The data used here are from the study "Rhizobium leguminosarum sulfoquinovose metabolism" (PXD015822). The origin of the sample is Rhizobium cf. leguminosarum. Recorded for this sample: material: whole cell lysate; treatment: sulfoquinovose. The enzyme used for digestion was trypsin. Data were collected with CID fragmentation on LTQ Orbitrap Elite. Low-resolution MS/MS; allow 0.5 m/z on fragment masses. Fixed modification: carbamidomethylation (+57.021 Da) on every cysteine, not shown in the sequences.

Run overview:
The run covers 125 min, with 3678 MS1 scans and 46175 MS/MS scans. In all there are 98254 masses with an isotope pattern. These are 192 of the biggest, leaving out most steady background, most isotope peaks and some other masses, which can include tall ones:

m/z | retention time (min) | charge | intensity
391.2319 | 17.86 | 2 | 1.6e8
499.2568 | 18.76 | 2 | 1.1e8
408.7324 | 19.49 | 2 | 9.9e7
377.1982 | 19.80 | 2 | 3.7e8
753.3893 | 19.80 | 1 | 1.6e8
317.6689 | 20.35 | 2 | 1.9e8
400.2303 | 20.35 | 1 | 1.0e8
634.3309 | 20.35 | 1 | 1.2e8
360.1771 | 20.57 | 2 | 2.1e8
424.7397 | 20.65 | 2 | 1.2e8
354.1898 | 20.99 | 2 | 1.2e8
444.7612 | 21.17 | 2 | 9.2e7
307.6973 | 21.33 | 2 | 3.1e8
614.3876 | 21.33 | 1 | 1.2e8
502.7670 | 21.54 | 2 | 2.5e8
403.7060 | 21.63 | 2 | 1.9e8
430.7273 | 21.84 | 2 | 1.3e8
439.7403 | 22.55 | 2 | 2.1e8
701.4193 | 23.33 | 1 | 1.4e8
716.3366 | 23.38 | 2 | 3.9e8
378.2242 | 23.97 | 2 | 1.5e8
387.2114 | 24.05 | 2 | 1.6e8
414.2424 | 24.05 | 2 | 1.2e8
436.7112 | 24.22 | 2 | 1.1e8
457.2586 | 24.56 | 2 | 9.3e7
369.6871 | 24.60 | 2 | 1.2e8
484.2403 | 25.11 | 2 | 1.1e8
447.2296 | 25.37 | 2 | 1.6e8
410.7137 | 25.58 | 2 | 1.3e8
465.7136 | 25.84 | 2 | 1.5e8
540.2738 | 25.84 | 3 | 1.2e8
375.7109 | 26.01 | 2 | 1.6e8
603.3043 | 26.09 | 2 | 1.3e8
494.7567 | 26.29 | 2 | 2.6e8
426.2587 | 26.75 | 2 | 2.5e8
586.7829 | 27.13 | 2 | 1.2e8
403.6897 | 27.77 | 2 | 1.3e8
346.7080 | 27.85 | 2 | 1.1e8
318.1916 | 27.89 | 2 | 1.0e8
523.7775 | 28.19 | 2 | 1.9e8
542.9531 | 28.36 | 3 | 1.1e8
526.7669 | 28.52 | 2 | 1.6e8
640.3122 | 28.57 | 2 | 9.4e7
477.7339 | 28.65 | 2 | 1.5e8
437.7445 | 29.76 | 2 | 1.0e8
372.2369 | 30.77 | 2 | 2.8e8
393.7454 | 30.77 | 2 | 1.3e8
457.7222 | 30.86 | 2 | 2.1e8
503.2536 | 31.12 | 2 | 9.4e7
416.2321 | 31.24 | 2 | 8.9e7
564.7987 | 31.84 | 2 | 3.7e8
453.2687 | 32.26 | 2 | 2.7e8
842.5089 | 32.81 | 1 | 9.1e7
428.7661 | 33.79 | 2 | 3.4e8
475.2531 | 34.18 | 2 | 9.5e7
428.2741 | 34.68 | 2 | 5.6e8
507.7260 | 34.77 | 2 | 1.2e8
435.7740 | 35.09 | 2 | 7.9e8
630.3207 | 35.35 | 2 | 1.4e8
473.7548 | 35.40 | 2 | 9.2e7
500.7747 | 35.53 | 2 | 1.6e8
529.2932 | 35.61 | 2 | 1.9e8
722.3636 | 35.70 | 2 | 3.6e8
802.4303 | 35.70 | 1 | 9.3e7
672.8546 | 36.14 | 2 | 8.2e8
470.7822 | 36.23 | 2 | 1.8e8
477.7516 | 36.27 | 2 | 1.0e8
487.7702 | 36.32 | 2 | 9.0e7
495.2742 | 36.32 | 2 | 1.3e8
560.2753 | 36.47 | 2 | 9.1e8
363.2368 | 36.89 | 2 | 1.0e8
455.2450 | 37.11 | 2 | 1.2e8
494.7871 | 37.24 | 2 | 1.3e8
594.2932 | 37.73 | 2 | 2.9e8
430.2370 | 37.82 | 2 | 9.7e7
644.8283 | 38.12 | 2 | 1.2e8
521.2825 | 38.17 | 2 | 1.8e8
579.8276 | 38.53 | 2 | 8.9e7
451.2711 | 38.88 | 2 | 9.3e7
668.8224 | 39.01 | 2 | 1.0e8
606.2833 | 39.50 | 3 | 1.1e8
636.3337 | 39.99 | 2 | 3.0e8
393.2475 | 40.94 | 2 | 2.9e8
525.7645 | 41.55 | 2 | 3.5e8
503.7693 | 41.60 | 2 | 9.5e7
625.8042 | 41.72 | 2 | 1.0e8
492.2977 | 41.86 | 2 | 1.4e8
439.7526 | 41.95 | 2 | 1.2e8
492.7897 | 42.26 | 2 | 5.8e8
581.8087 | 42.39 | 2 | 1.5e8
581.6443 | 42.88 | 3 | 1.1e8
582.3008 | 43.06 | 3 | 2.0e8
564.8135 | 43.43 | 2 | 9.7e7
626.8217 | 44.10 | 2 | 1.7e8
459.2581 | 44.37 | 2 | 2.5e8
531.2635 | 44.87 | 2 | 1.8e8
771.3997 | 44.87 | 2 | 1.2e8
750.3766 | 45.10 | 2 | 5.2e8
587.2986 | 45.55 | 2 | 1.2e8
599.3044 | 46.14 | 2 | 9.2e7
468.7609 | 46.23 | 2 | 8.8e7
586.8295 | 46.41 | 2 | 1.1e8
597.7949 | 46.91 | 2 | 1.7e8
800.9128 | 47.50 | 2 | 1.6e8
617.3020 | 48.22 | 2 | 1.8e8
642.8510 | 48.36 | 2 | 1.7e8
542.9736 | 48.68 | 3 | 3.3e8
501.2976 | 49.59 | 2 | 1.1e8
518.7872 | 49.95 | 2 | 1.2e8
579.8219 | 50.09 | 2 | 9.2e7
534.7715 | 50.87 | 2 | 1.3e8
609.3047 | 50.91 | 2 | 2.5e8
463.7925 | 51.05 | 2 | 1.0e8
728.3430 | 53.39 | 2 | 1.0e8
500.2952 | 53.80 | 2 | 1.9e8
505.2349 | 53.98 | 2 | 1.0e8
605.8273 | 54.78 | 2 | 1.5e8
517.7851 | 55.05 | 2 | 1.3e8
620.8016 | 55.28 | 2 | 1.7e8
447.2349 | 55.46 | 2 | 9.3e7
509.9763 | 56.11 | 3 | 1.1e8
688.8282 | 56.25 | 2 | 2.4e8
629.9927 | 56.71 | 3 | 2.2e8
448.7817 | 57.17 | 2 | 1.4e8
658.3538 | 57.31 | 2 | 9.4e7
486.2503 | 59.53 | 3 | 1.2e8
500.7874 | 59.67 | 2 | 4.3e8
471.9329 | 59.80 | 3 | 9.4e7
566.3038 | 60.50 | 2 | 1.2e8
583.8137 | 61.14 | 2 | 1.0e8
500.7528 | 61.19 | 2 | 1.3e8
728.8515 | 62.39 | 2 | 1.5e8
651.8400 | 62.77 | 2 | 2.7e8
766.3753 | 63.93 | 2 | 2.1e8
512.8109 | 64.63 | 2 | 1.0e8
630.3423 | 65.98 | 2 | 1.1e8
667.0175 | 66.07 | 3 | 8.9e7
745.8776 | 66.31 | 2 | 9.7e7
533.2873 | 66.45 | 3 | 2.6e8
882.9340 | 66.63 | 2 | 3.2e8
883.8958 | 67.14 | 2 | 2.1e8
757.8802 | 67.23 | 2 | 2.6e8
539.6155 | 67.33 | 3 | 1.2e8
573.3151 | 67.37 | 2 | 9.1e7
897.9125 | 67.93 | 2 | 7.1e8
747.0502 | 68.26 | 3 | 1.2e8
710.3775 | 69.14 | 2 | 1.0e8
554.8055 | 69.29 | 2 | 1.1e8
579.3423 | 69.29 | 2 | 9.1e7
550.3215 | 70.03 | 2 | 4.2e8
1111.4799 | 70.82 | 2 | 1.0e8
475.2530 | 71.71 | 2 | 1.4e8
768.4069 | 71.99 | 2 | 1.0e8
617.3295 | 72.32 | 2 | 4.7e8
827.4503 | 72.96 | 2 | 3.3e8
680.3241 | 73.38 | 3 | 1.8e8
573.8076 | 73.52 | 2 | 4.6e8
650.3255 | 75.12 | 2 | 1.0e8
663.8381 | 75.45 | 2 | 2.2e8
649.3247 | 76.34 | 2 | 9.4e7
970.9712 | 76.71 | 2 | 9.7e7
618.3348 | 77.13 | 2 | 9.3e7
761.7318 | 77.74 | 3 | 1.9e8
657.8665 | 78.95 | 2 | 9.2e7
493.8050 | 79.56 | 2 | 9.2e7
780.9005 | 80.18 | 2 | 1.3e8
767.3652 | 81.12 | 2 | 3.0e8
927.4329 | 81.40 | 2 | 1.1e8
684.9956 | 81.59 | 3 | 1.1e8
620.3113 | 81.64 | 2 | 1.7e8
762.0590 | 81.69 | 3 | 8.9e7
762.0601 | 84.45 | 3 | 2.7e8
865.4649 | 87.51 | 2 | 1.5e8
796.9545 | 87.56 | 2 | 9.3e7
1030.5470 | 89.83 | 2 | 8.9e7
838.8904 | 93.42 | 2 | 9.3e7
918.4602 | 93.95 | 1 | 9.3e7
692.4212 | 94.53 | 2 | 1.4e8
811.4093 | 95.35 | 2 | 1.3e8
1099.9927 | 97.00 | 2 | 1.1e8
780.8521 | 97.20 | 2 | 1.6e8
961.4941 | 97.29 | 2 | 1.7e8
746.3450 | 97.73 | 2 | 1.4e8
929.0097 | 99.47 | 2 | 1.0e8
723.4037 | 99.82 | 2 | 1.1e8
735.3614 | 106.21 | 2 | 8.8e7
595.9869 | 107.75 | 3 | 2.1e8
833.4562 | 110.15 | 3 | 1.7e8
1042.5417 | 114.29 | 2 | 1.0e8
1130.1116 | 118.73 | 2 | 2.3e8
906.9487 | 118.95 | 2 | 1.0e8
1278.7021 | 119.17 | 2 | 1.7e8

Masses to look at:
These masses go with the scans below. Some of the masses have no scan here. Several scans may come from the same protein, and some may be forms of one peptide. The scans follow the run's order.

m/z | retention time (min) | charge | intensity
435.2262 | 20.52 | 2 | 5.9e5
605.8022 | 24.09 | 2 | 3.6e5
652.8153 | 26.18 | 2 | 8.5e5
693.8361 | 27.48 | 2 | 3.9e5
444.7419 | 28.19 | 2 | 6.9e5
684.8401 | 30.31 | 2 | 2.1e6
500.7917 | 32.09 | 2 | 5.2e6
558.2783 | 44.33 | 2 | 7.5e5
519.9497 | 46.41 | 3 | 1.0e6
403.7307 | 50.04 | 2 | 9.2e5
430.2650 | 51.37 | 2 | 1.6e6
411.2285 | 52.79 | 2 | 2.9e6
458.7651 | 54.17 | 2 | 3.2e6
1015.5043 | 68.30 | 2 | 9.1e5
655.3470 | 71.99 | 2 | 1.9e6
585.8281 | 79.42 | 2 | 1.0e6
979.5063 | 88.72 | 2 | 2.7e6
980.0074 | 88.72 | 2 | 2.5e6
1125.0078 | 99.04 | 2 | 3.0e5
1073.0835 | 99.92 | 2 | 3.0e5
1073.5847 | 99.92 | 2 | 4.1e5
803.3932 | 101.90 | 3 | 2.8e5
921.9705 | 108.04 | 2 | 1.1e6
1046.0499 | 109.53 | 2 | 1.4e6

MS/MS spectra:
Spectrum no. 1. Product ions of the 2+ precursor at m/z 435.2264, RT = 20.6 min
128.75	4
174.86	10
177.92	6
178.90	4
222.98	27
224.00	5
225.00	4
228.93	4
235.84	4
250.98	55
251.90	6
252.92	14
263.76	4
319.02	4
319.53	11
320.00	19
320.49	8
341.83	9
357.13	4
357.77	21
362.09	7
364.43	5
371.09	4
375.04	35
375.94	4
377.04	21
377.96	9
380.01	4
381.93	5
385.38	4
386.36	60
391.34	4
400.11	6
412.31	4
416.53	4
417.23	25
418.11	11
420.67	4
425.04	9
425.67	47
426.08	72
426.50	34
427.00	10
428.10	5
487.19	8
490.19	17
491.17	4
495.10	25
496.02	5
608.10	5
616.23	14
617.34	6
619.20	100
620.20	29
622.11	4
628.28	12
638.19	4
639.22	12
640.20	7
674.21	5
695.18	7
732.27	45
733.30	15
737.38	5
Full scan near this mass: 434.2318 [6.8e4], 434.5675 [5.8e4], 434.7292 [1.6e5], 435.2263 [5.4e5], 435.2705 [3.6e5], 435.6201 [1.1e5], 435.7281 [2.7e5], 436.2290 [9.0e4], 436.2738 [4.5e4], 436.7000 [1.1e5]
Matched peaks: 174.86 [y1 +R] | 375.04 [y3 +LS] | 490.19 [y4 +D] | 619.20 [y5 +E] | 732.27 [y6 +L] | 250.98 [b2 +HL] | 380.01 [b3 +E] | 495.10 [b4 +D] | 608.10 [b5 +L] | 695.18 [b6 +S] | 357.13 [y3-H2O] | 357.77 [y6-H2O(2+)] | 362.09 [b3-H2O] | 222.98 [a2] | 426.08 [prec-H2O(2+)] | 375.94 [y3 isotope] | 491.17 [y4 isotope] | 496.02 [b4 isotope] | 620.20 [y5 isotope] | 733.30 [y6 isotope]
Candidate sequences:
- HLEDLSR (prob. 50%)
- HLEDISR (prob. 50%)
The sequence fits with Ile and with Leu.
Protein: Hemagglutinin (HLI17_15170, A0A7Y2W5T4, Rhizobium laguerreae)

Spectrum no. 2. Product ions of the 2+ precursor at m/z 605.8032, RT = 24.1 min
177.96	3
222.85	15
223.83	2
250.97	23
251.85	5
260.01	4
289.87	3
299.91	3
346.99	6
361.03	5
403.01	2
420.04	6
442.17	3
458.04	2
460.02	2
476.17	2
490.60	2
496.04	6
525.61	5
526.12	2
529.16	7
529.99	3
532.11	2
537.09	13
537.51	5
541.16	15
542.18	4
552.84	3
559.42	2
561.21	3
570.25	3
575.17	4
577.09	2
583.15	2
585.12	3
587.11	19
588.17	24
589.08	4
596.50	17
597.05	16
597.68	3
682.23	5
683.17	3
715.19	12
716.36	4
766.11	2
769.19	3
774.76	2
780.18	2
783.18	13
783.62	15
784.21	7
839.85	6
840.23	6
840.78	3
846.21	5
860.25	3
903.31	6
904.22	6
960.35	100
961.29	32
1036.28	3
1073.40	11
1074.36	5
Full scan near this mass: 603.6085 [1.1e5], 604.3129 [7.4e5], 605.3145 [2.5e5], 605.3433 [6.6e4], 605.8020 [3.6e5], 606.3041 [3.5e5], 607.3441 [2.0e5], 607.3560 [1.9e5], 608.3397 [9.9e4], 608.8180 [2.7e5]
Matched peaks: 442.17 [y4] | 529.16 [y5 +S] | 715.19 [y7 +GE] | 846.21 [y8 +M] | 903.31 [y9 +G] | 960.35 [y10 +G] | 1073.40 [y11 +I] | 537.09 [y11(2+)] | 250.97 [b2 +HI] | 496.04 [b5 +GGM] | 682.23 [b7 +GE] | 769.19 [b8 +S] | 1036.28 [b11 +PAV] | 346.99 [b4-H2O] | 596.50 [prec-H2O(2+)] | 529.99 [y5 isotope] | 716.36 [y7 isotope] | 961.29 [y10 isotope] | 1074.36 [y11 isotope]
Candidate sequences:
- HIGGMGESPAVR (prob. 99%)
Protein: Hemagglutinin (HLI17_15170, A0A7Y2W5T4, Rhizobium laguerreae)

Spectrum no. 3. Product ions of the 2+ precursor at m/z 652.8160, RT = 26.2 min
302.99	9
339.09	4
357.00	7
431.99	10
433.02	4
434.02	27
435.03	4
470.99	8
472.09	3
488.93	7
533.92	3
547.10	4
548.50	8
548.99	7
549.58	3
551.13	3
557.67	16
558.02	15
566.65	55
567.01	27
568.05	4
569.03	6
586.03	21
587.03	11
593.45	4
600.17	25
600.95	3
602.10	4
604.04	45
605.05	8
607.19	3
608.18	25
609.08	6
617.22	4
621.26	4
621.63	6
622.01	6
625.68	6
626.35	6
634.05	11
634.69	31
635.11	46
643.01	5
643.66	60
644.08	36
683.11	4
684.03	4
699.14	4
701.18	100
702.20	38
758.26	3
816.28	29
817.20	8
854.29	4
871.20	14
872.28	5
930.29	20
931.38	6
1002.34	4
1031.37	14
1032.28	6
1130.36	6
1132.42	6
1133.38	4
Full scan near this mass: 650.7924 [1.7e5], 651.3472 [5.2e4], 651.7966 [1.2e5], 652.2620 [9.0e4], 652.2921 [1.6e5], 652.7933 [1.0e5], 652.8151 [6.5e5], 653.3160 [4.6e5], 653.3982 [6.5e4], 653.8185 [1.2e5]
Matched peaks: 302.99 [y2 +QR] | 434.02 [y3 +M] | 547.10 [y4 +L] | 701.18 [y6 +PG] | 816.28 [y7 +D] | 930.29 [y8 +N] | 1031.37 [y9 +T] | 1132.42 [y10 +T] | 566.65 [y10(2+)] | 602.10 [y11(2+) +A] | 488.93 [b5] | 604.04 [b6 +D] | 758.26 [b8 +PG] | 871.20 [b9 +L] | 1002.34 [b10 +M] | 1130.36 [b11 +Q] | 557.67 [y10-H2O(2+)] | 357.00 [b4-H2O] | 470.99 [b5-H2O] | 586.03 [b6-H2O] | 683.11 [b7-H2O] | 854.29 [b9-NH3] | 643.66 [prec-H2O(2+)] | 435.03 [y3 isotope] | 605.05 [b6 isotope] | 702.20 [y6 isotope] | 817.20 [y7 isotope] | 872.28 [b9 isotope] | 931.38 [y8 isotope] | 1032.28 [y9 isotope] | 1133.38 [y10 isotope]
Candidate sequences:
- TATTNDPGLMQR (prob. 99%)
Protein: Hemagglutinin (HLI17_15170, A0A7Y2W5T4, Rhizobium laguerreae)

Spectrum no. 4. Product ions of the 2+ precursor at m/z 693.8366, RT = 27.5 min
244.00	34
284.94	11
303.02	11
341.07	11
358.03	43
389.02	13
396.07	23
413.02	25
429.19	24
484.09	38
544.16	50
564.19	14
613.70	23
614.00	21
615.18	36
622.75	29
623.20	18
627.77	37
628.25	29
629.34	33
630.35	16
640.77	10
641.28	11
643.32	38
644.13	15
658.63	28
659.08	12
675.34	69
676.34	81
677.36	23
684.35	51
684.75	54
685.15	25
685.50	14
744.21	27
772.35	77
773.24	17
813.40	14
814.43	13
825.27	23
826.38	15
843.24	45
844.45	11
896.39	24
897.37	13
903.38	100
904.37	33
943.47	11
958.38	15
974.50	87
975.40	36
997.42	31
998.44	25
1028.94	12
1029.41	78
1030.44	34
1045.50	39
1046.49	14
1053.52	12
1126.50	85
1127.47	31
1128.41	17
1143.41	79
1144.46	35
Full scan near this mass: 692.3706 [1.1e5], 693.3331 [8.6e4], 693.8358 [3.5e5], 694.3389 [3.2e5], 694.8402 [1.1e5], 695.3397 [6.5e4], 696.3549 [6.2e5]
Matched peaks: 244.00 [y2 +PK] | 358.03 [y3 +N] | 429.19 [y4 +A] | 544.16 [y5 +D] | 643.32 [y6 +V] | 772.35 [y7 +E] | 903.38 [y8 +M] | 974.50 [y9 +A] | 1045.50 [y10 +A] | 622.75 [y12(2+) +QA] | 413.02 [b5] | 484.09 [b6 +A] | 615.18 [b7 +M] | 744.21 [b8 +E] | 843.24 [b9 +V] | 958.38 [b10 +D] | 1029.41 [b11 +A] | 1143.41 [b12 +N] | 341.07 [y3-NH3] | 396.07 [b5-NH3] | 825.27 [b9-H2O] | 684.75 [prec-H2O(2+)] | 644.13 [y6 isotope] | 773.24 [y7 isotope] | 826.38 [b9-H2O isotope] | 904.37 [y8 isotope] | 975.40 [y9 isotope] | 1030.44 [b11 isotope] | 1046.49 [y10 isotope] | 1144.46 [b12 isotope]
Candidate sequences:
- AAQAAAMEVDANPK (prob. 99%)
Protein: Hemagglutinin (HLI17_15170, A0A7Y2W5T4, Rhizobium laguerreae)

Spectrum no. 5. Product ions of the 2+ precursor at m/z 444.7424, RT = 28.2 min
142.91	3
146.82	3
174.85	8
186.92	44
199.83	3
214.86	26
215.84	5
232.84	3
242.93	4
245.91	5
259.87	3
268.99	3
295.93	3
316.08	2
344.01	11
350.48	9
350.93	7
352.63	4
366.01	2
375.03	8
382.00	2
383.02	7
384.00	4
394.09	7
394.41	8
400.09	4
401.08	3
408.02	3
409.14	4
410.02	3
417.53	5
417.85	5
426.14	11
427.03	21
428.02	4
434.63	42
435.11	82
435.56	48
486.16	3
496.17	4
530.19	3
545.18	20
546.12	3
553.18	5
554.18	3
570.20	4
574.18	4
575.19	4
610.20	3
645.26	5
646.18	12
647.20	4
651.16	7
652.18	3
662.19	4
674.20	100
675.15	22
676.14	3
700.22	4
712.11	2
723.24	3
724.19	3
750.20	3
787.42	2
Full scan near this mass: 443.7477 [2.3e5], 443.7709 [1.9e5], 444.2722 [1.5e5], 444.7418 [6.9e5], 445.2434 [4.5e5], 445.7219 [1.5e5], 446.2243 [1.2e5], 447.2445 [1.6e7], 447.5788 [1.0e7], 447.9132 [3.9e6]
Matched peaks: 174.85 [y1 +R] | 245.91 [y2 +A] | 375.03 [y3 +E] | 545.18 [y5 +GL] | 674.20 [y6 +E] | 214.86 [b2 +TI] | 344.01 [b3 +E] | 401.08 [b4 +G] | 383.02 [b4-H2O] | 496.17 [b5-H2O] | 186.92 [a2] | 316.08 [a3] | 486.16 [a5] | 435.56 [prec-H2O(2+)] | 546.12 [y5 isotope] | 675.15 [y6 isotope]
Candidate sequences:
- TIEGLEAR (prob. 95%)
Protein: Hemagglutinin (HLI17_15170, A0A7Y2W5T4, Rhizobium laguerreae)

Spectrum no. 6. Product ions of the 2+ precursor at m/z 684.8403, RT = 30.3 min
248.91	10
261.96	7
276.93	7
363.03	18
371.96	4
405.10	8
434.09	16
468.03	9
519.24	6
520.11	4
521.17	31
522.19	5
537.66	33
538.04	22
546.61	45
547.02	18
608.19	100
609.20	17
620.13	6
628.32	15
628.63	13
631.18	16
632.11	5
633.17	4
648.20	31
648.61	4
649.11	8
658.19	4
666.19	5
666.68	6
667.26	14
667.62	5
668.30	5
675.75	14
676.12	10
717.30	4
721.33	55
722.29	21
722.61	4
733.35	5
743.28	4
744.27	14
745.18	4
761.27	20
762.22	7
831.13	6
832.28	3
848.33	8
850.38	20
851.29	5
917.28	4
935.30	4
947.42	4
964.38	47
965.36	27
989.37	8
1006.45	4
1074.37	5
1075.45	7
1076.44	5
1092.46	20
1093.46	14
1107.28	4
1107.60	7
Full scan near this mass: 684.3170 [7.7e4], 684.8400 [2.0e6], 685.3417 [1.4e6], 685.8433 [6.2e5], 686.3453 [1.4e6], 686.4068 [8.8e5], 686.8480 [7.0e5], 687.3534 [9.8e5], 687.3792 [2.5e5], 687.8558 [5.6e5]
Matched peaks: 261.96 [y2 +SR] | 363.03 [y3 +T] | 434.09 [y4 +A] | 521.17 [y5 +S] | 608.19 [y6 +S] | 721.33 [y7 +I] | 850.38 [y8 +E] | 964.38 [y9 +N] | 1092.46 [y10 +Q] | 546.61 [y10(2+)] | 628.32 [y11(2+) +Y] | 276.93 [b2 +LY] | 405.10 [b3 +Q] | 519.24 [b4 +N] | 648.20 [b5 +E] | 761.27 [b6 +I] | 848.33 [b7 +S] | 935.30 [b8 +S] | 1006.45 [b9 +A] | 947.42 [y9-NH3] | 1074.37 [y10-H2O] | 1075.45 [y10-NH3] | 537.66 [y10-H2O(2+)] | 631.18 [b5-NH3] | 743.28 [b6-H2O] | 744.27 [b6-NH3] | 917.28 [b8-H2O] | 989.37 [b9-NH3] | 620.13 [a5] | 733.35 [a6] | 675.75 [prec-H2O(2+)] | 522.19 [y5 isotope] | 609.20 [y6 isotope] | 632.11 [b5-NH3 isotope] | 722.29 [y7 isotope] | 745.18 [b6-NH3 isotope] | 762.22 [b6 isotope] | 851.29 [y8 isotope] | 965.36 [y9 isotope] | 1076.44 [y10-NH3 isotope] | 1093.46 [y10 isotope]
Candidate sequences:
- LYQNEISSATSR (prob. 99%)
Protein: Maleylacetoacetate isomerase (maiA, A0A7Y2R9E4, Rhizobium laguerreae)

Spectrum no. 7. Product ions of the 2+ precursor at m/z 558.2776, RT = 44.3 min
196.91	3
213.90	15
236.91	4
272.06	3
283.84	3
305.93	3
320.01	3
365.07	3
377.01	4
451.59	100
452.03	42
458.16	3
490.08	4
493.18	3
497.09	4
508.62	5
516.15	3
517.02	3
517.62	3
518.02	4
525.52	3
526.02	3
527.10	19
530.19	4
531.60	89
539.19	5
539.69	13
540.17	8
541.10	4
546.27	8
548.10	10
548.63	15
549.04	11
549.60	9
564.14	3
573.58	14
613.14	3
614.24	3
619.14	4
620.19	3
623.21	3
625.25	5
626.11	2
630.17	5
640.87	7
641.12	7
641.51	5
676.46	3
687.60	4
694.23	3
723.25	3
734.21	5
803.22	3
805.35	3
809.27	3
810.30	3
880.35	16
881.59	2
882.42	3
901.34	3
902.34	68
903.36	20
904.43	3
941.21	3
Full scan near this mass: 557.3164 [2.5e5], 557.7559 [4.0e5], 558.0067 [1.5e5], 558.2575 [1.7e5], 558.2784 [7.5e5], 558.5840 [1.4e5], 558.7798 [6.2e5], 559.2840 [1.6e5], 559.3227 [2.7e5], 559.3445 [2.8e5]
Matched peaks: 305.93 [y2 +MR] | 377.01 [y3 +A] | 490.08 [y4 +L] | 619.14 [y5 +E] | 734.21 [y6 +D] | 805.35 [y7 +A] | 902.34 [y8 +P] | 451.59 [y8(2+)] | 213.90 [b2 +VN] | 497.09 [b5 +PAD] | 941.21 [b9] | 196.91 [b2-NH3] | 365.07 [b4-NH3] | 549.04 [prec-H2O(2+)] | 903.36 [y8 isotope]
Candidate sequences:
- VNPADELAMR (prob. 99%)
Protein: Hemagglutinin (HLI17_15170, A0A7Y2W5T4, Rhizobium laguerreae)

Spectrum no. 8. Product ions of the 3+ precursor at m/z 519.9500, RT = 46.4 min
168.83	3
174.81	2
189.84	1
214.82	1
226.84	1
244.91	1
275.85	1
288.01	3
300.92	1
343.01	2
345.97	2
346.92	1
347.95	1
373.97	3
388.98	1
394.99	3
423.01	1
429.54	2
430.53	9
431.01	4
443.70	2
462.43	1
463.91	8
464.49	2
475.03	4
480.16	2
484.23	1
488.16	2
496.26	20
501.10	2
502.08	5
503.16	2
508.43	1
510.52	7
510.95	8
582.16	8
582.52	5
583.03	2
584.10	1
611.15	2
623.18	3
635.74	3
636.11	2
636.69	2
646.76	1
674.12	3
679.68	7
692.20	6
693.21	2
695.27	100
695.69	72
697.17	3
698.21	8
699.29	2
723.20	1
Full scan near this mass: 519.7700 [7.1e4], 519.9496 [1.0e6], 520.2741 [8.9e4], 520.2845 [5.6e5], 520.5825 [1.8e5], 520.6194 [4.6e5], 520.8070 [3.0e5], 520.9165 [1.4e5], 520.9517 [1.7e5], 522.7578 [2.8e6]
Matched peaks: 288.01 [y2 +IR] | 698.21 [y6] | 582.16 [y10(2+)] | 695.27 [y12(2+) +PE] | 496.26 [y13(3+) +P] | 168.83 [b2 +AP] | 394.99 [b4 +PE] | 430.53 [b8(2+)] | 635.74 [b12(2+)] | 692.20 [b13(2+) +I] | 699.29 [y6 isotope]
Candidate sequences:
- APPEPRPDPLAEIR (prob. 75%)
- something unlisted (prob. 25%)
Protein: Hemagglutinin (HLI17_15170, A0A7Y2W5T4, Rhizobium laguerreae), if the peptide is right

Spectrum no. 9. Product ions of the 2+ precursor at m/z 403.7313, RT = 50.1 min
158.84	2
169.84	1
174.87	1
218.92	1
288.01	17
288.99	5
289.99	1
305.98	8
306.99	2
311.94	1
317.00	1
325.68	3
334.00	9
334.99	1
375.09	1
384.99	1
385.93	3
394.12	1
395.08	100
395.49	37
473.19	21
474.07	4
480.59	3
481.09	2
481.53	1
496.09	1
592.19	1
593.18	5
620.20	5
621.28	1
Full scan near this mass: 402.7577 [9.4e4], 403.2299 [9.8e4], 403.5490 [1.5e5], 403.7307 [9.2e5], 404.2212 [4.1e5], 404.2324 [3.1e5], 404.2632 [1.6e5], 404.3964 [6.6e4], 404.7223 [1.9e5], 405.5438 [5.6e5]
Matched peaks: 473.19 [y5] | 620.20 [y6 +F] | 334.00 [b2 +WF] | 305.98 [a2] | 395.08 [prec-H2O(2+)] | 395.49 [prec-NH3(2+)] | 474.07 [y5 isotope] | 621.28 [y6 isotope]
Candidate sequences:
- WFAIAAK (prob. 30%)
- something unlisted (prob. 70%)
Protein: Hemagglutinin (HLI17_15170, A0A7Y2W5T4, Rhizobium laguerreae), if the peptide is right

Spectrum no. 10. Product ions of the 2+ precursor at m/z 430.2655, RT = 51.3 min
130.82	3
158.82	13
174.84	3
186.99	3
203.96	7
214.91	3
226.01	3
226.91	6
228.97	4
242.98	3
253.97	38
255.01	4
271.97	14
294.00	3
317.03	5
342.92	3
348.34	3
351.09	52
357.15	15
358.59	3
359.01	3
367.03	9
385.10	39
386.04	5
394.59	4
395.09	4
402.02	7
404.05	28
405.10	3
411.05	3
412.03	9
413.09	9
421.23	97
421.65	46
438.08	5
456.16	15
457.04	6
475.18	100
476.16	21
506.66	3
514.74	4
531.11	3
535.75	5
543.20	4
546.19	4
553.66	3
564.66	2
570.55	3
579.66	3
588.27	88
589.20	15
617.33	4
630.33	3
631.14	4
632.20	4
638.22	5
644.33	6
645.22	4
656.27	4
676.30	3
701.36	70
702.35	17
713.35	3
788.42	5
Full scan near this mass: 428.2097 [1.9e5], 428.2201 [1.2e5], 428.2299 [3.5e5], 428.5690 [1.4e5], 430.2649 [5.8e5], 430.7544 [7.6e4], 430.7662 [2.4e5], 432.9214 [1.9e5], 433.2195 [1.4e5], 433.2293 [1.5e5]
Matched peaks: 203.96 [y2 +GK] | 317.03 [y3 +L] | 404.05 [y4 +S] | 475.18 [y5 +A] | 588.27 [y6 +L] | 701.36 [y7 +L] | 351.09 [y7(2+)] | 788.42 [y8 +S] | 158.82 [b2 +AS] | 271.97 [b3 +L] | 385.10 [b4 +L] | 456.16 [b5 +A] | 543.20 [b6 +S] | 656.27 [b7 +L] | 713.35 [b8 +G] | 186.99 [y2-NH3] | 253.97 [b3-H2O] | 367.03 [b4-H2O] | 438.08 [b5-H2O] | 638.22 [b7-H2O] | 357.15 [a4] | 421.23 [prec-H2O(2+)] | 405.10 [y4 isotope] | 476.16 [y5 isotope] | 589.20 [y6 isotope] | 702.35 [y7 isotope]
Candidate sequences:
- ASLLASLGK (prob. 99%)
Protein: a variant or close relative of Hemagglutinin (HLI17_15170, A0A7Y2W5T4, Rhizobium laguerreae)

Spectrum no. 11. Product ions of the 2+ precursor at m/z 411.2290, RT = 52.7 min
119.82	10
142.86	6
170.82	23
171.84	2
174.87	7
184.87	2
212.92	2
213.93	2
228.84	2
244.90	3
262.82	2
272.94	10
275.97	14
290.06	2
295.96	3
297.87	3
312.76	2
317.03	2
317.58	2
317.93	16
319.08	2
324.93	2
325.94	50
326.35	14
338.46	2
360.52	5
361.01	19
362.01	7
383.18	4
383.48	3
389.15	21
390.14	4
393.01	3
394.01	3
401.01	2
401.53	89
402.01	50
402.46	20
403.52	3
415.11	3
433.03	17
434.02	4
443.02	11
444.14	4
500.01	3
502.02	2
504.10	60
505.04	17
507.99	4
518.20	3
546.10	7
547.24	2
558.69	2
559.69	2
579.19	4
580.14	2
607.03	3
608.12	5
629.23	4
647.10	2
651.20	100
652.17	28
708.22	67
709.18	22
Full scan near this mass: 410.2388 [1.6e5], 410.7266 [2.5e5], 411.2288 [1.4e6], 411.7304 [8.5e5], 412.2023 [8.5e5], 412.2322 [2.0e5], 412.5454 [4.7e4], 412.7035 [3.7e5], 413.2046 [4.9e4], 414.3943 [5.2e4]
Matched peaks: 174.87 [y1 +R] | 275.97 [y2 +T] | 389.15 [y3 +L] | 504.10 [y4 +D] | 651.20 [y5 +F] | 325.94 [y5(2+)] | 708.22 [y6 +G] | 170.82 [b2 +LG] | 317.93 [b3 +F] | 433.03 [b4 +D] | 546.10 [b5 +L] | 647.10 [b6 +T] | 415.11 [b4-H2O] | 629.23 [b6-H2O] | 142.86 [a2] | 290.06 [a3] | 402.01 [prec-H2O(2+)] | 119.82 [immonium F] | 390.14 [y3 isotope] | 434.02 [b4 isotope] | 505.04 [y4 isotope] | 547.24 [b5 isotope] | 652.17 [y5 isotope] | 709.18 [y6 isotope]
Candidate sequences:
- LGFDLTR (prob. 98%)
Protein: Maleylacetoacetate isomerase (maiA, A0A7Y2R9E4, Rhizobium laguerreae)

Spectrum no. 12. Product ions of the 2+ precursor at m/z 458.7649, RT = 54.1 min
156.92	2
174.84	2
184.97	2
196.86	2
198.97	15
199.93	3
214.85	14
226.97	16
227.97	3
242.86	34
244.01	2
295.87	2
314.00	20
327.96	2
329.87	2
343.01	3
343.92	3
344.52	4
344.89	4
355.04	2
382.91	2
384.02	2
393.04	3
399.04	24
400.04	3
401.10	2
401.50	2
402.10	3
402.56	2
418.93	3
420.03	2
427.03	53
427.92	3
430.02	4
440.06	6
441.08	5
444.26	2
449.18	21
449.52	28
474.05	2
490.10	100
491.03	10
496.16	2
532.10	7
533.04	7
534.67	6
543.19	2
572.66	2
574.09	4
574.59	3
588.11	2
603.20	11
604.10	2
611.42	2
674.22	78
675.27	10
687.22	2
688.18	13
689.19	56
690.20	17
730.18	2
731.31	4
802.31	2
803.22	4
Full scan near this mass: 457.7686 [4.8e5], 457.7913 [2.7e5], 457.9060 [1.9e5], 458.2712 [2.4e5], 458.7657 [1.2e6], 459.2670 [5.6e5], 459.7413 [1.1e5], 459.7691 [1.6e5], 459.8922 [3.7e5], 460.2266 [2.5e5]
Matched peaks: 393.04 [y3 +AFR] | 490.10 [y4 +P] | 603.20 [y5 +I] | 674.22 [y6 +A] | 803.22 [y7 +E] | 402.10 [y7(2+)] | 242.86 [b2 +LE] | 314.00 [b3 +A] | 427.03 [b4 +I] | 214.85 [a2] | 496.16 [a5] | 449.52 [prec-H2O(2+)] | 427.92 [b4 isotope] | 491.03 [y4 isotope] | 604.10 [y5 isotope] | 675.27 [y6 isotope]
Candidate sequences:
- LEAIPAFR (prob. 75%)
- something unlisted (prob. 25%)
Protein: Maleylacetoacetate isomerase (maiA, A0A7Y2R9E4, Rhizobium laguerreae), if the peptide is right

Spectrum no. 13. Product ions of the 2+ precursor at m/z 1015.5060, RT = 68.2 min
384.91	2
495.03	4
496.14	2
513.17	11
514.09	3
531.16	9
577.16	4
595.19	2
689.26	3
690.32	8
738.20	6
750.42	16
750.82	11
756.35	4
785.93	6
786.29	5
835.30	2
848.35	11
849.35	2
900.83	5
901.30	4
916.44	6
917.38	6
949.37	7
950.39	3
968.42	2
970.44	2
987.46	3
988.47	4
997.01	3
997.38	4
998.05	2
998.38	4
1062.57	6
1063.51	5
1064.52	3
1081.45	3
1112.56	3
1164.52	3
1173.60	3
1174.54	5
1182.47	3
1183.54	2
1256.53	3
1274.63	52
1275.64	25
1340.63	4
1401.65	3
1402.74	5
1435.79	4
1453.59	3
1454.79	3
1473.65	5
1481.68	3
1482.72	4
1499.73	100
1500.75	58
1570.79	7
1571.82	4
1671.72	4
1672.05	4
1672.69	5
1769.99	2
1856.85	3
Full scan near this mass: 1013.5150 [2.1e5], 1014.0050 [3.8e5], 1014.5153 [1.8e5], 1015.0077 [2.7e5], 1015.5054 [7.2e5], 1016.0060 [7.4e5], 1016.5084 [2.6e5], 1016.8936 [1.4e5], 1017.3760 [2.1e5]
Matched peaks: 577.16 [y5] | 690.32 [y6 +L] | 848.35 [y8 +GT] | 949.37 [y9 +T] | 1062.57 [y10 +L] | 1274.63 [y12 +PD] | 1402.74 [y13 +Q] | 1499.73 [y14 +P] | 750.42 [y14(2+)] | 1570.79 [y15 +A] | 785.93 [y15(2+)] | 1671.72 [y16 +T] | 531.16 [b5] | 756.35 [b7 +PQ] | 968.42 [b9 +PD] | 1081.45 [b10 +L] | 1182.47 [b11 +T] | 1340.63 [b13 +GT] | 1453.59 [b14 +L] | 1256.53 [y12-H2O] | 1481.68 [y14-H2O] | 1482.72 [y14-NH3] | 513.17 [b5-H2O] | 835.30 [b8-H2O] | 1164.52 [b11-H2O] | 1435.79 [b14-H2O] | 849.35 [y8 isotope] | 1183.54 [b11 isotope] | 1275.64 [y12 isotope] | 1454.79 [b14 isotope] | 1500.75 [y14 isotope] | 1571.82 [y15 isotope]
Candidate sequences:
- TQETAPQPDLTGTLSDISR (prob. 99%)
Protein: Hemagglutinin (HLI17_15170, A0A7Y2W5T4, Rhizobium laguerreae)

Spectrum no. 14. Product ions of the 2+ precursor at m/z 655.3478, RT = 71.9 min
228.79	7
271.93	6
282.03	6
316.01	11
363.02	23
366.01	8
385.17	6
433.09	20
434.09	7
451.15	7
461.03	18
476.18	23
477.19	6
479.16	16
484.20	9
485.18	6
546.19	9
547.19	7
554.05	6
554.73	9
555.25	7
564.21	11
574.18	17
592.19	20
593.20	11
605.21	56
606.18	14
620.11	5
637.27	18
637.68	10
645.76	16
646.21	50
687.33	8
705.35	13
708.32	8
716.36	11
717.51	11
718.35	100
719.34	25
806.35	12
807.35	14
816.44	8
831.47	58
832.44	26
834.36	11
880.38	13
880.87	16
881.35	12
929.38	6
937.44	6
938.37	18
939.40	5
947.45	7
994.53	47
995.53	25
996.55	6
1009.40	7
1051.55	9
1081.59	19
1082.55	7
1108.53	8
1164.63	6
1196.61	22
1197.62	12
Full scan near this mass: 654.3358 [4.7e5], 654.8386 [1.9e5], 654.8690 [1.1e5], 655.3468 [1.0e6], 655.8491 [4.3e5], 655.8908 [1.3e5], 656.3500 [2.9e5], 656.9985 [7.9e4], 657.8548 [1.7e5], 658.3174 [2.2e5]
Matched peaks: none made
Candidate sequences: unassigned

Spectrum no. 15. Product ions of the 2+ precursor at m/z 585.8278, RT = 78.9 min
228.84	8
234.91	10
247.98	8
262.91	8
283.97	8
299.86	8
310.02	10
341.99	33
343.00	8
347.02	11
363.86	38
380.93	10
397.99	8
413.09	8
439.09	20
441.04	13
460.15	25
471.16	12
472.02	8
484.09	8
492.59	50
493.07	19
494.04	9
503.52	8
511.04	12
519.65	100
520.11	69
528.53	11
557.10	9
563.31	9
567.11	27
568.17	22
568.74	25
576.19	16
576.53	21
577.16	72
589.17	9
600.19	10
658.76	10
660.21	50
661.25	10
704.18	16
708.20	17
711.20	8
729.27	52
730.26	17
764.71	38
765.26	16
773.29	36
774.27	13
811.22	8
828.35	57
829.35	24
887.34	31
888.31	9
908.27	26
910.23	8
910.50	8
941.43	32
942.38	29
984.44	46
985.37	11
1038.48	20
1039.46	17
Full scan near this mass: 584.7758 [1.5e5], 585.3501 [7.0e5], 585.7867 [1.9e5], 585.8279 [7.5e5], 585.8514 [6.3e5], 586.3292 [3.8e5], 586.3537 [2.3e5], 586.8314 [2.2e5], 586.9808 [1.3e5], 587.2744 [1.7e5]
Matched peaks: 247.98 [y2 +TK] | 347.02 [y3 +V] | 460.15 [y4 +I] | 589.17 [y5 +E] | 660.21 [y6 +A] | 773.29 [y7 +I] | 887.34 [y8 +N] | 984.44 [y9 +P] | 492.59 [y9(2+)] | 283.97 [b2 +WP] | 397.99 [b3 +N] | 511.04 [b4 +I] | 711.20 [b6 +AE] | 380.93 [b3-NH3] | 493.07 [b4-H2O] | 577.16 [prec-H2O(2+)] | 661.25 [y6 isotope] | 774.27 [y7 isotope] | 888.31 [y8 isotope] | 985.37 [y9 isotope]
Candidate sequences:
- WPNIAEIVTK (prob. 99%)
Protein: Maleylacetoacetate isomerase (maiA, A0A7Y2R9E4, Rhizobium laguerreae)

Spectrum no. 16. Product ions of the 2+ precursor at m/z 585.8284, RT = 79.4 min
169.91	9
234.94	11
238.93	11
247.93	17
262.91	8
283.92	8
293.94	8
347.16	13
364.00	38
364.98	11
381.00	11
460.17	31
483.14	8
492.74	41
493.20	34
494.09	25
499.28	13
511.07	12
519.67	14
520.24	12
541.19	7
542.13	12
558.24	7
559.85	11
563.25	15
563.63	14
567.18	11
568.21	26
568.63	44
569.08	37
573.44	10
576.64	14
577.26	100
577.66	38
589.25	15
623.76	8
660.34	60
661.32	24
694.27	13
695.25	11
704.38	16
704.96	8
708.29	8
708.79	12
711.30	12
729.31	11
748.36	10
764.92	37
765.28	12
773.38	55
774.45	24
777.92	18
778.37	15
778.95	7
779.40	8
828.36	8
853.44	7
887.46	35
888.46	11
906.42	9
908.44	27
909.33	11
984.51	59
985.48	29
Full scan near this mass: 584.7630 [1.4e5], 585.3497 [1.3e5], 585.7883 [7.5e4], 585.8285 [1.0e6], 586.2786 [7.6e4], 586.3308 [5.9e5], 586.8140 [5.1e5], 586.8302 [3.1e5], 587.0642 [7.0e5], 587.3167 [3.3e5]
The same precursor as scan 15 and at about the same time. The peaks in common include that scan's y3, y4, y5, y6, y7, y8, y9 and y9(2+).
Matched peaks: 247.93 [y2 +TK] | 347.16 [y3 +V] | 460.17 [y4 +I] | 589.25 [y5 +E] | 660.34 [y6 +A] | 773.38 [y7 +I] | 887.46 [y8 +N] | 984.51 [y9 +P] | 492.74 [y9(2+)] | 283.92 [b2 +WP] | 511.07 [b4 +NI] | 711.30 [b6 +AE] | 381.00 [b3-NH3] | 694.27 [b6-NH3] | 906.42 [b8-NH3] | 483.14 [a4] | 576.64 [prec-H2O(2+)] | 661.32 [y6 isotope] | 774.45 [y7 isotope] | 888.46 [y8 isotope] | 985.48 [y9 isotope]
Candidate sequences:
- WPNIAEIVTK (prob. 99%)
Protein: Maleylacetoacetate isomerase (maiA, A0A7Y2R9E4, Rhizobium laguerreae)

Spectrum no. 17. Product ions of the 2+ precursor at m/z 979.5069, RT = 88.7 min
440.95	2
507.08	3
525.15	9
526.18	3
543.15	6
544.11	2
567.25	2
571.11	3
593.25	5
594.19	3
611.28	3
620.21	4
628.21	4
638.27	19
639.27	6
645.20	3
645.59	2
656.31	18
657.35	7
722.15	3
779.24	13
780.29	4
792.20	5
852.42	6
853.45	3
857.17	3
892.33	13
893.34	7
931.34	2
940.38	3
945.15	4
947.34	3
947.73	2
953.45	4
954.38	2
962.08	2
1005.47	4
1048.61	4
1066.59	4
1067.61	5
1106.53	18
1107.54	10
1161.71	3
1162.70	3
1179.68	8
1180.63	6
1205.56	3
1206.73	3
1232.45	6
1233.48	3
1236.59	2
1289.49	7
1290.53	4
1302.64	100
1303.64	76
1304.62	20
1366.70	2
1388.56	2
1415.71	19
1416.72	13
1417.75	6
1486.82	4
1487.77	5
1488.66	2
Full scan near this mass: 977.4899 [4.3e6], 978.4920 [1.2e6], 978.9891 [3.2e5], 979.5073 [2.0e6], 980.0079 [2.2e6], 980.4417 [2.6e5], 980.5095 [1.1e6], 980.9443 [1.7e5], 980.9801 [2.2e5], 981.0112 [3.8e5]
Matched peaks: 593.25 [y5] | 722.15 [y6 +E] | 779.24 [y7 +G] | 892.33 [y8 +L] | 1005.47 [y9 +I] | 1106.53 [y10 +T] | 1205.56 [y11 +V] | 1302.64 [y12 +P] | 1415.71 [y13 +L] | 1486.82 [y14 +A] | 543.15 [b6] | 656.31 [b7 +L] | 852.42 [b9 +PV] | 953.45 [b10 +T] | 1066.59 [b11 +I] | 1179.68 [b12 +L] | 1236.59 [b13 +G] | 525.15 [b6-H2O] | 638.27 [b7-H2O] | 1048.61 [b11-H2O] | 1161.71 [b12-H2O] | 544.11 [b6 isotope] | 657.35 [b7 isotope] | 780.29 [y7 isotope] | 853.45 [b9 isotope] | 893.34 [y8 isotope] | 954.38 [b10 isotope] | 1107.54 [y10 isotope] | 1180.63 [b12 isotope] | 1303.64 [y12 isotope] | 1416.72 [y13 isotope] | 1487.77 [y14 isotope]
Candidate sequences:
- GLTAEALPVTILGEDSESR (prob. 99%)
Protein: Maleylacetoacetate isomerase (maiA, A0A7Y2R9E4, Rhizobium laguerreae)

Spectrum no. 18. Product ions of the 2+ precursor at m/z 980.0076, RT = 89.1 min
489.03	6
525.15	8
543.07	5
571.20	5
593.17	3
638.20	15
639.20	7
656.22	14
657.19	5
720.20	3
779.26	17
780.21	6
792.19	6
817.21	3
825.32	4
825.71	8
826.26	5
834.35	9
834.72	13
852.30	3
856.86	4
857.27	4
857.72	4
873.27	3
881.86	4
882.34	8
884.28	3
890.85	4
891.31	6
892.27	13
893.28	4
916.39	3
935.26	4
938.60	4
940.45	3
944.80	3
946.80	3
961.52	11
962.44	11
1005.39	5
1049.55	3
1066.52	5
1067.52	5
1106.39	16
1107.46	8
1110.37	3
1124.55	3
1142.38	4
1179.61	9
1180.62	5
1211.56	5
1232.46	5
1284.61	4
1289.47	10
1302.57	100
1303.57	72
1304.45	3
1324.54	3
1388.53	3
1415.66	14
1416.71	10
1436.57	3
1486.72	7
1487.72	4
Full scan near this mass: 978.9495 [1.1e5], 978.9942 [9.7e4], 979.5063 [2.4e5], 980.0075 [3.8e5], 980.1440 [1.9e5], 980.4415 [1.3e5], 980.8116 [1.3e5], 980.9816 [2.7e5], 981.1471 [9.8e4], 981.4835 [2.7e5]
Matched peaks: 593.17 [y5] | 779.26 [y7 +GE] | 892.27 [y8 +L] | 1005.39 [y9 +I] | 1106.39 [y10 +T] | 1302.57 [y12 +PV] | 1415.66 [y13 +L] | 1486.72 [y14 +A] | 543.07 [b6] | 656.22 [b7 +L] | 852.30 [b9 +PV] | 1066.52 [b11 +TI] | 1179.61 [b12 +L] | 1284.61 [y12-H2O] | 525.15 [b6-H2O] | 638.20 [b7-H2O] | 834.35 [b9-H2O] | 639.20 [b7-H2O isotope] | 657.19 [b7 isotope] | 780.21 [y7 isotope] | 893.28 [y8 isotope] | 1107.46 [y10 isotope] | 1180.62 [b12 isotope] | 1303.57 [y12 isotope] | 1416.71 [y13 isotope] | 1487.72 [y14 isotope]
Candidate sequences:
- GLTAEALPVTILGEDSESR selected as M+1 (prob. 90%)
Protein: Maleylacetoacetate isomerase (maiA, A0A7Y2R9E4, Rhizobium laguerreae)

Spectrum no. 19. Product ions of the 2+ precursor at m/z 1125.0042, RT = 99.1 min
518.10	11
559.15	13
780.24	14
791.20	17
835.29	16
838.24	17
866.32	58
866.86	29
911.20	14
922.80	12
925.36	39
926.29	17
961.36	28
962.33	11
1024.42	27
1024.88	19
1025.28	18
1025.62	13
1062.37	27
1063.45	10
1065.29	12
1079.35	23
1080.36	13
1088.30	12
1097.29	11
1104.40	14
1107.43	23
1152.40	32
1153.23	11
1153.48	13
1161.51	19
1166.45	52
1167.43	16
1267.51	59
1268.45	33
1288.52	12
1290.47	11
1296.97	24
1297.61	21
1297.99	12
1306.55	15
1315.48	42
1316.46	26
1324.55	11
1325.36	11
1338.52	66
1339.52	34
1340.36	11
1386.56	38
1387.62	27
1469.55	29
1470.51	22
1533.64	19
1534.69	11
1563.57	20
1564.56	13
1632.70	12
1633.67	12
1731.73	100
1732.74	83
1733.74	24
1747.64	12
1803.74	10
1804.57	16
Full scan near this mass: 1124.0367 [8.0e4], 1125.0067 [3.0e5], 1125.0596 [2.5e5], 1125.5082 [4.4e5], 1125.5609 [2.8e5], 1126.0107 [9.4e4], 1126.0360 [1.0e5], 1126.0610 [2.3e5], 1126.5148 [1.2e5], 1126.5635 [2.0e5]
Matched peaks: 559.15 [y5] | 835.29 [y7 +YI] | 1079.35 [y9 +DE] | 1166.45 [y10 +S] | 1267.51 [y11 +T] | 1338.52 [y12 +A] | 1469.55 [y13 +M] | 1632.70 [y14 +Y] | 1747.64 [y15 +D] | 780.24 [b7] | 911.20 [b8 +M] | 1803.74 [b16] | 1062.37 [y9-NH3] | 1065.29 [b10-H2O] | 1152.40 [b11-H2O] | 1063.45 [y9-NH3 isotope] | 1080.36 [y9 isotope] | 1153.23 [b11-H2O isotope] | 1167.43 [y10 isotope] | 1268.45 [y11 isotope] | 1339.52 [y12 isotope] | 1470.51 [y13 isotope] | 1633.67 [y14 isotope]
Candidate sequences:
- MGAIEDYMATSDEYIIEAAR (prob. 99%)
Protein: Hemagglutinin (HLI17_15170, A0A7Y2W5T4, Rhizobium laguerreae)

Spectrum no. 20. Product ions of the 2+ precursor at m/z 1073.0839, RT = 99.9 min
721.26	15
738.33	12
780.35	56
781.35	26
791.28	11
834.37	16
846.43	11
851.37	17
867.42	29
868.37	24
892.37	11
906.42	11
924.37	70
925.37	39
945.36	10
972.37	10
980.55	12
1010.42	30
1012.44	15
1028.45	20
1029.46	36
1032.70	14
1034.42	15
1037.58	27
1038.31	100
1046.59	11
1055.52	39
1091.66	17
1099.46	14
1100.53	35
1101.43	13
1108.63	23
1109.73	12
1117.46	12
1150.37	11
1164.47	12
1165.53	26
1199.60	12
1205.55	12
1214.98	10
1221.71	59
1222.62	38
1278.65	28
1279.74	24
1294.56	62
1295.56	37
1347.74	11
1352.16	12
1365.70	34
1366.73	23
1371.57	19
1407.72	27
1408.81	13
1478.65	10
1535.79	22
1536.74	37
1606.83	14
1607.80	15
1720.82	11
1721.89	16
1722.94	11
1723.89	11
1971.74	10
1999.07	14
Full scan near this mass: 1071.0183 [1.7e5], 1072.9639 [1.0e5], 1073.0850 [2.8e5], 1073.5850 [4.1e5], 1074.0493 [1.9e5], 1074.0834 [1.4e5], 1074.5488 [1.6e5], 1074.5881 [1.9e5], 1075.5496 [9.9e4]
Matched peaks: 780.35 [y6] | 867.42 [y7 +S] | 924.37 [y8 +G] | 1037.58 [y9 +I] | 1165.53 [y10 +Q] | 1294.56 [y11 +E] | 1407.72 [y12 +I] | 1478.65 [y13 +A] | 1535.79 [y14 +G] | 1606.83 [y15 +A] | 1720.82 [y16 +N] | 738.33 [b8] | 851.37 [b9 +I] | 980.55 [b10 +E] | 1108.63 [b11 +Q] | 1221.71 [b12 +I] | 1278.65 [b13 +G] | 1365.70 [b14 +S] | 1999.07 [b19] | 906.42 [y8-H2O] | 1091.66 [b11-NH3] | 1347.74 [b14-H2O] | 781.35 [y6 isotope] | 925.37 [y8 isotope] | 1109.73 [b11 isotope] | 1222.62 [b12 isotope] | 1279.74 [b13 isotope] | 1295.56 [y11 isotope] | 1366.73 [b14 isotope] | 1408.81 [y12 isotope] | 1607.80 [y15 isotope]
Candidate sequences:
- IVVLNAGAIEQIGSPMELYK (prob. 99%)
Protein: Sugar ABC transporter ATP-binding protein (BMW22_03830, A0A1L3Z5J0, Rhizobium leguminosarum)

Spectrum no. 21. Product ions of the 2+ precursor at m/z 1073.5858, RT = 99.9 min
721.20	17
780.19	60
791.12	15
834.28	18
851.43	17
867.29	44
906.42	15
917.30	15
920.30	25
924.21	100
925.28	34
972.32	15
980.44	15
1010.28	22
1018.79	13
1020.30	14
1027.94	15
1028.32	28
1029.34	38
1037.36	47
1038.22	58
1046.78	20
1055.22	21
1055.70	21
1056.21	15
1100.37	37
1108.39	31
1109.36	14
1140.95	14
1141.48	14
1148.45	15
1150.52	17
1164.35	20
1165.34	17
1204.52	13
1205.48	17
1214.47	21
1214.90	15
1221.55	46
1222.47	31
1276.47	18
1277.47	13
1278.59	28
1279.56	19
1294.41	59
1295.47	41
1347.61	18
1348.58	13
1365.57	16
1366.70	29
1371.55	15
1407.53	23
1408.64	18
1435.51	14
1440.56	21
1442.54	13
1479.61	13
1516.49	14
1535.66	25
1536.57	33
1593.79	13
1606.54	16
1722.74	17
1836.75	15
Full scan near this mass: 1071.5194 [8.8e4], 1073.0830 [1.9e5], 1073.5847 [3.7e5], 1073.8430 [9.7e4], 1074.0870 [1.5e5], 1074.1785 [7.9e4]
Matched peaks: 780.19 [y6] | 867.29 [y7 +S] | 924.21 [y8 +G] | 1037.36 [y9 +I] | 1294.41 [y11 +EQ] | 1407.53 [y12 +I] | 1535.66 [y14 +GA] | 1606.54 [y15 +A] | 917.30 [y17(2+) +LN] | 851.43 [b9] | 980.44 [b10 +E] | 1108.39 [b11 +Q] | 1221.55 [b12 +I] | 1278.59 [b13 +G] | 1365.57 [b14 +S] | 1593.79 [b16 +PM] | 1722.74 [b17 +E] | 1020.30 [y9-NH3] | 1148.45 [y10-NH3] | 1276.47 [y11-H2O] | 721.20 [b8-NH3] | 834.28 [b9-NH3] | 1204.52 [b12-NH3] | 1347.61 [b14-H2O] | 925.28 [y8 isotope] | 1109.36 [b11 isotope] | 1222.47 [b12 isotope] | 1279.56 [b13 isotope] | 1295.47 [y11 isotope] | 1408.64 [y12 isotope]
Candidate sequences:
- IVVLNAGAIEQIGSPMELYK selected as M+1 (prob. 99%)
Protein: Sugar ABC transporter ATP-binding protein (BMW22_03830, A0A1L3Z5J0, Rhizobium leguminosarum)

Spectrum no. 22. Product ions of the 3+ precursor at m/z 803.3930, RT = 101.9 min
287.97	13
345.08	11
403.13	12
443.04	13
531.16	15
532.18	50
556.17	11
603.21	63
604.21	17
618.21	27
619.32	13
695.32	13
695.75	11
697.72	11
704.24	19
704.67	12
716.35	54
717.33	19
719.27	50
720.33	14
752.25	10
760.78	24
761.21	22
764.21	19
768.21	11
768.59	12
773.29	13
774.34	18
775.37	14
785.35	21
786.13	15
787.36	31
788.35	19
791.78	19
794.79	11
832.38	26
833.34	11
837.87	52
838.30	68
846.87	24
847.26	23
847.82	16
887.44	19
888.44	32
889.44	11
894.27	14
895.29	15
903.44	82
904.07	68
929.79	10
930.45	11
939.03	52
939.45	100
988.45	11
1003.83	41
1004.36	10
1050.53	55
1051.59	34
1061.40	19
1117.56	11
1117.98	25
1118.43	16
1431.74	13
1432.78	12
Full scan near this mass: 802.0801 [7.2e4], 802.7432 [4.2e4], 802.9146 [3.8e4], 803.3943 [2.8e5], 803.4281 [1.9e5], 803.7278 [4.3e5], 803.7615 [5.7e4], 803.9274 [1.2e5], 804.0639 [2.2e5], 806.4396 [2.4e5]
Matched peaks: 403.13 [y3 +DLR] | 532.18 [y4 +E] | 603.21 [y5 +A] | 716.35 [y6 +L] | 787.36 [y7 +A] | 888.44 [y8 +T] | 774.34 [y15(2+)] | 764.21 [b8] | 1118.43 [b12] | 704.24 [b15(2+) +MSA] | 760.78 [b16(2+) +L] | 846.87 [b18(2+) +TA] | 903.44 [b19(2+) +L] | 939.45 [b20(2+) +A] | 1003.83 [b21(2+) +E] | 1061.40 [b22(2+) +D] | 1117.98 [b23(2+) +L] | 837.87 [b18-H2O(2+)] | 604.21 [y5 isotope] | 717.33 [y6 isotope] | 788.35 [y7 isotope] | 889.44 [y8 isotope]
Candidate sequences:
- HGGPQGVMPAADMSALTALAEDLR (prob. 99%)
Protein: Hemagglutinin (HLI17_15170, A0A7Y2W5T4, Rhizobium laguerreae)

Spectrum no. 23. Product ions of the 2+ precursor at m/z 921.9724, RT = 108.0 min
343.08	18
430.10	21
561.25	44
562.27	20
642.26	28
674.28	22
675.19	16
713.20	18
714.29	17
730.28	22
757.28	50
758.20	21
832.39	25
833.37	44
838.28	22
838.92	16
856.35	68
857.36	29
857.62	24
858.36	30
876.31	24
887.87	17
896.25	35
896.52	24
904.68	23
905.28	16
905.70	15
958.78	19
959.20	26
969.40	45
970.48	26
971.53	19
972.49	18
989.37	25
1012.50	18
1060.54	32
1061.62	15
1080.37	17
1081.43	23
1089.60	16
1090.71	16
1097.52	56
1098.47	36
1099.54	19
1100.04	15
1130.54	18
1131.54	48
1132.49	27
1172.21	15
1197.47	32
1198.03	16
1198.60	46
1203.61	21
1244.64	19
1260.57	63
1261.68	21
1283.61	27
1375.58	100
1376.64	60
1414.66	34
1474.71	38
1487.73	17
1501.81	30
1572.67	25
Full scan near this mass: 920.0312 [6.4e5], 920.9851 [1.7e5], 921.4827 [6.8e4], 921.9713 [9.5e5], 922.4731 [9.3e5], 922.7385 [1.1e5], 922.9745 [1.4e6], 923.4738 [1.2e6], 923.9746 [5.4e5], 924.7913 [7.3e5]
Matched peaks: 343.08 [y3 +APR] | 430.10 [y4 +S] | 561.25 [y5 +M] | 674.28 [y6 +L] | 832.39 [y8 +SA] | 1130.54 [y11 +ANL] | 713.20 [b6] | 1081.43 [b10-NH3] | 562.27 [y5 isotope]
Candidate sequences:
- NLEDQIANLSALMSAPR (prob. 65%)
- something unlisted (prob. 35%)
Protein: Hemagglutinin (HLI17_15170, A0A7Y2W5T4, Rhizobium laguerreae), if the peptide is right

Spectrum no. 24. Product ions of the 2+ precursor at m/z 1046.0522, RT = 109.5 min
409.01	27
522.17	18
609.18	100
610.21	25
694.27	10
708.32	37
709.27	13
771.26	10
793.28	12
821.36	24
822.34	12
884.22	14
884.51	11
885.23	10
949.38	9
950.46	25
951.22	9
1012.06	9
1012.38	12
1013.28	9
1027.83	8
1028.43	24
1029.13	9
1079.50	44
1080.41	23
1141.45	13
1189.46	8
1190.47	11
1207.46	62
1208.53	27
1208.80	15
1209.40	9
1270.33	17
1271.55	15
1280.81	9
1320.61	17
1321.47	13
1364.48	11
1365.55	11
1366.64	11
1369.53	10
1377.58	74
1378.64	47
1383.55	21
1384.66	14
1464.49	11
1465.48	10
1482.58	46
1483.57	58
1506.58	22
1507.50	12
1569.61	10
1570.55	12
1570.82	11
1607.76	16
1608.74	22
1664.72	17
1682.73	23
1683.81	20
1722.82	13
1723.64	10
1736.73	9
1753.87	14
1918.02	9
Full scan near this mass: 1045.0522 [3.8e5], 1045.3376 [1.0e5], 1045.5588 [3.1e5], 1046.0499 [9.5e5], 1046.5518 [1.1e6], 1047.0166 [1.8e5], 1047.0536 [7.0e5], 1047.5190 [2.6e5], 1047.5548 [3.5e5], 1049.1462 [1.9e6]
Matched peaks: 409.01 [y3 +AYR] | 522.17 [y4 +L] | 609.18 [y5 +S] | 708.32 [y6 +V] | 821.36 [y7 +L] | 950.46 [y8 +E] | 1079.50 [y9 +E] | 1207.46 [y10 +Q] | 1320.61 [y11 +L] | 1377.58 [y12 +G] | 1506.58 [y13 +E] | 1607.76 [y14 +T] | 1722.82 [y15 +D] | 771.26 [b8] | 884.22 [b9 +L] | 1012.38 [b10 +Q] | 1141.45 [b11 +E] | 1270.33 [b12 +E] | 1383.55 [b13 +L] | 1482.58 [b14 +V] | 1569.61 [b15 +S] | 1682.73 [b16 +L] | 1753.87 [b17 +A] | 1189.46 [y10-H2O] | 1190.47 [y10-NH3] | 1365.55 [b13-H2O] | 1664.72 [b16-H2O] | 1736.73 [b17-NH3] | 610.21 [y5 isotope] | 709.27 [y6 isotope] | 822.34 [y7 isotope] | 1013.28 [b10 isotope] | 1080.41 [y9 isotope] | 1208.53 [y10 isotope] | 1321.47 [y11 isotope] | 1378.64 [y12 isotope] | 1384.66 [b13 isotope] | 1507.50 [y13 isotope] | 1570.55 [b15 isotope] | 1683.81 [b16 isotope] | 1723.64 [y15 isotope]
Candidate sequences:
- LAALDTEGLQEELVSLAYR (prob. 99%)
Protein: Hemagglutinin (HLI17_15170, A0A7Y2W5T4, Rhizobium laguerreae)

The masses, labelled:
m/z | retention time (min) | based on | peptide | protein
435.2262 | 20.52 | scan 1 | HLEDLSR (I or L uncertain) | Hemagglutinin (A0A7Y2W5T4)
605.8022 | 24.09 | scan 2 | HIGGMGESPAVR | Hemagglutinin (A0A7Y2W5T4)
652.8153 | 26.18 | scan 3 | TATTNDPGLMQR | Hemagglutinin (A0A7Y2W5T4)
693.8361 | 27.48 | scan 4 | AAQAAAMEVDANPK | Hemagglutinin (A0A7Y2W5T4)
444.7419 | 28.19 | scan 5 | TIEGLEAR | Hemagglutinin (A0A7Y2W5T4)
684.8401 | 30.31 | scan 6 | LYQNEISSATSR | maiA
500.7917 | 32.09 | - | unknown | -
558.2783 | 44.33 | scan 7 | VNPADELAMR | Hemagglutinin (A0A7Y2W5T4)
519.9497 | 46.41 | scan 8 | APPEPRPDPLAEIR (uncertain) | Hemagglutinin (A0A7Y2W5T4), if the peptide is right
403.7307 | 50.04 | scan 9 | WFAIAAK (only a guess) | Hemagglutinin (A0A7Y2W5T4), if the peptide is right
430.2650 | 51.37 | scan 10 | ASLLASLGK | a variant or close relative of Hemagglutinin (A0A7Y2W5T4)
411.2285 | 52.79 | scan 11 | LGFDLTR | maiA
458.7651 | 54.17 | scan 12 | LEAIPAFR (uncertain) | maiA, if the peptide is right
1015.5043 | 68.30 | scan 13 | TQETAPQPDLTGTLSDISR | Hemagglutinin (A0A7Y2W5T4)
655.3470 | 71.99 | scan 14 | unknown | -
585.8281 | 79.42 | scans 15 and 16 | WPNIAEIVTK | maiA
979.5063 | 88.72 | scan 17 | GLTAEALPVTILGEDSESR | maiA
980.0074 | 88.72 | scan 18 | GLTAEALPVTILGEDSESR selected as M+1 | maiA
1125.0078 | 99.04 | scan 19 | MGAIEDYMATSDEYIIEAAR | Hemagglutinin (A0A7Y2W5T4)
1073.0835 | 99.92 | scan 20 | IVVLNAGAIEQIGSPMELYK | Sugar ABC transporter ATP-binding protein (A0A1L3Z5J0)
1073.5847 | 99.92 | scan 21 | IVVLNAGAIEQIGSPMELYK selected as M+1 | Sugar ABC transporter ATP-binding protein (A0A1L3Z5J0)
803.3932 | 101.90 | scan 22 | HGGPQGVMPAADMSALTALAEDLR | Hemagglutinin (A0A7Y2W5T4)
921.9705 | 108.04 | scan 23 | NLEDQIANLSALMSAPR (uncertain) | Hemagglutinin (A0A7Y2W5T4), if the peptide is right
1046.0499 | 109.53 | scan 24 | LAALDTEGLQEELVSLAYR | Hemagglutinin (A0A7Y2W5T4)

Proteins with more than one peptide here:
- Scans 1, 2, 3, 4, 5, 7, 10, 13, 19, 22 and 24: 11 peptides of Hemagglutinin (HLI17_15170, A0A7Y2W5T4, Rhizobium laguerreae) or of its close relatives. Scans 8, 9 and 23 may belong here too.
- Scans 6, 11, 15, 16, 17 and 18: 4 peptides of Maleylacetoacetate isomerase (maiA, A0A7Y2R9E4, Rhizobium laguerreae). These scans cover residues 3-14, 23-41 and 179-195 of its 211 residues. Scan 12 may belong here too.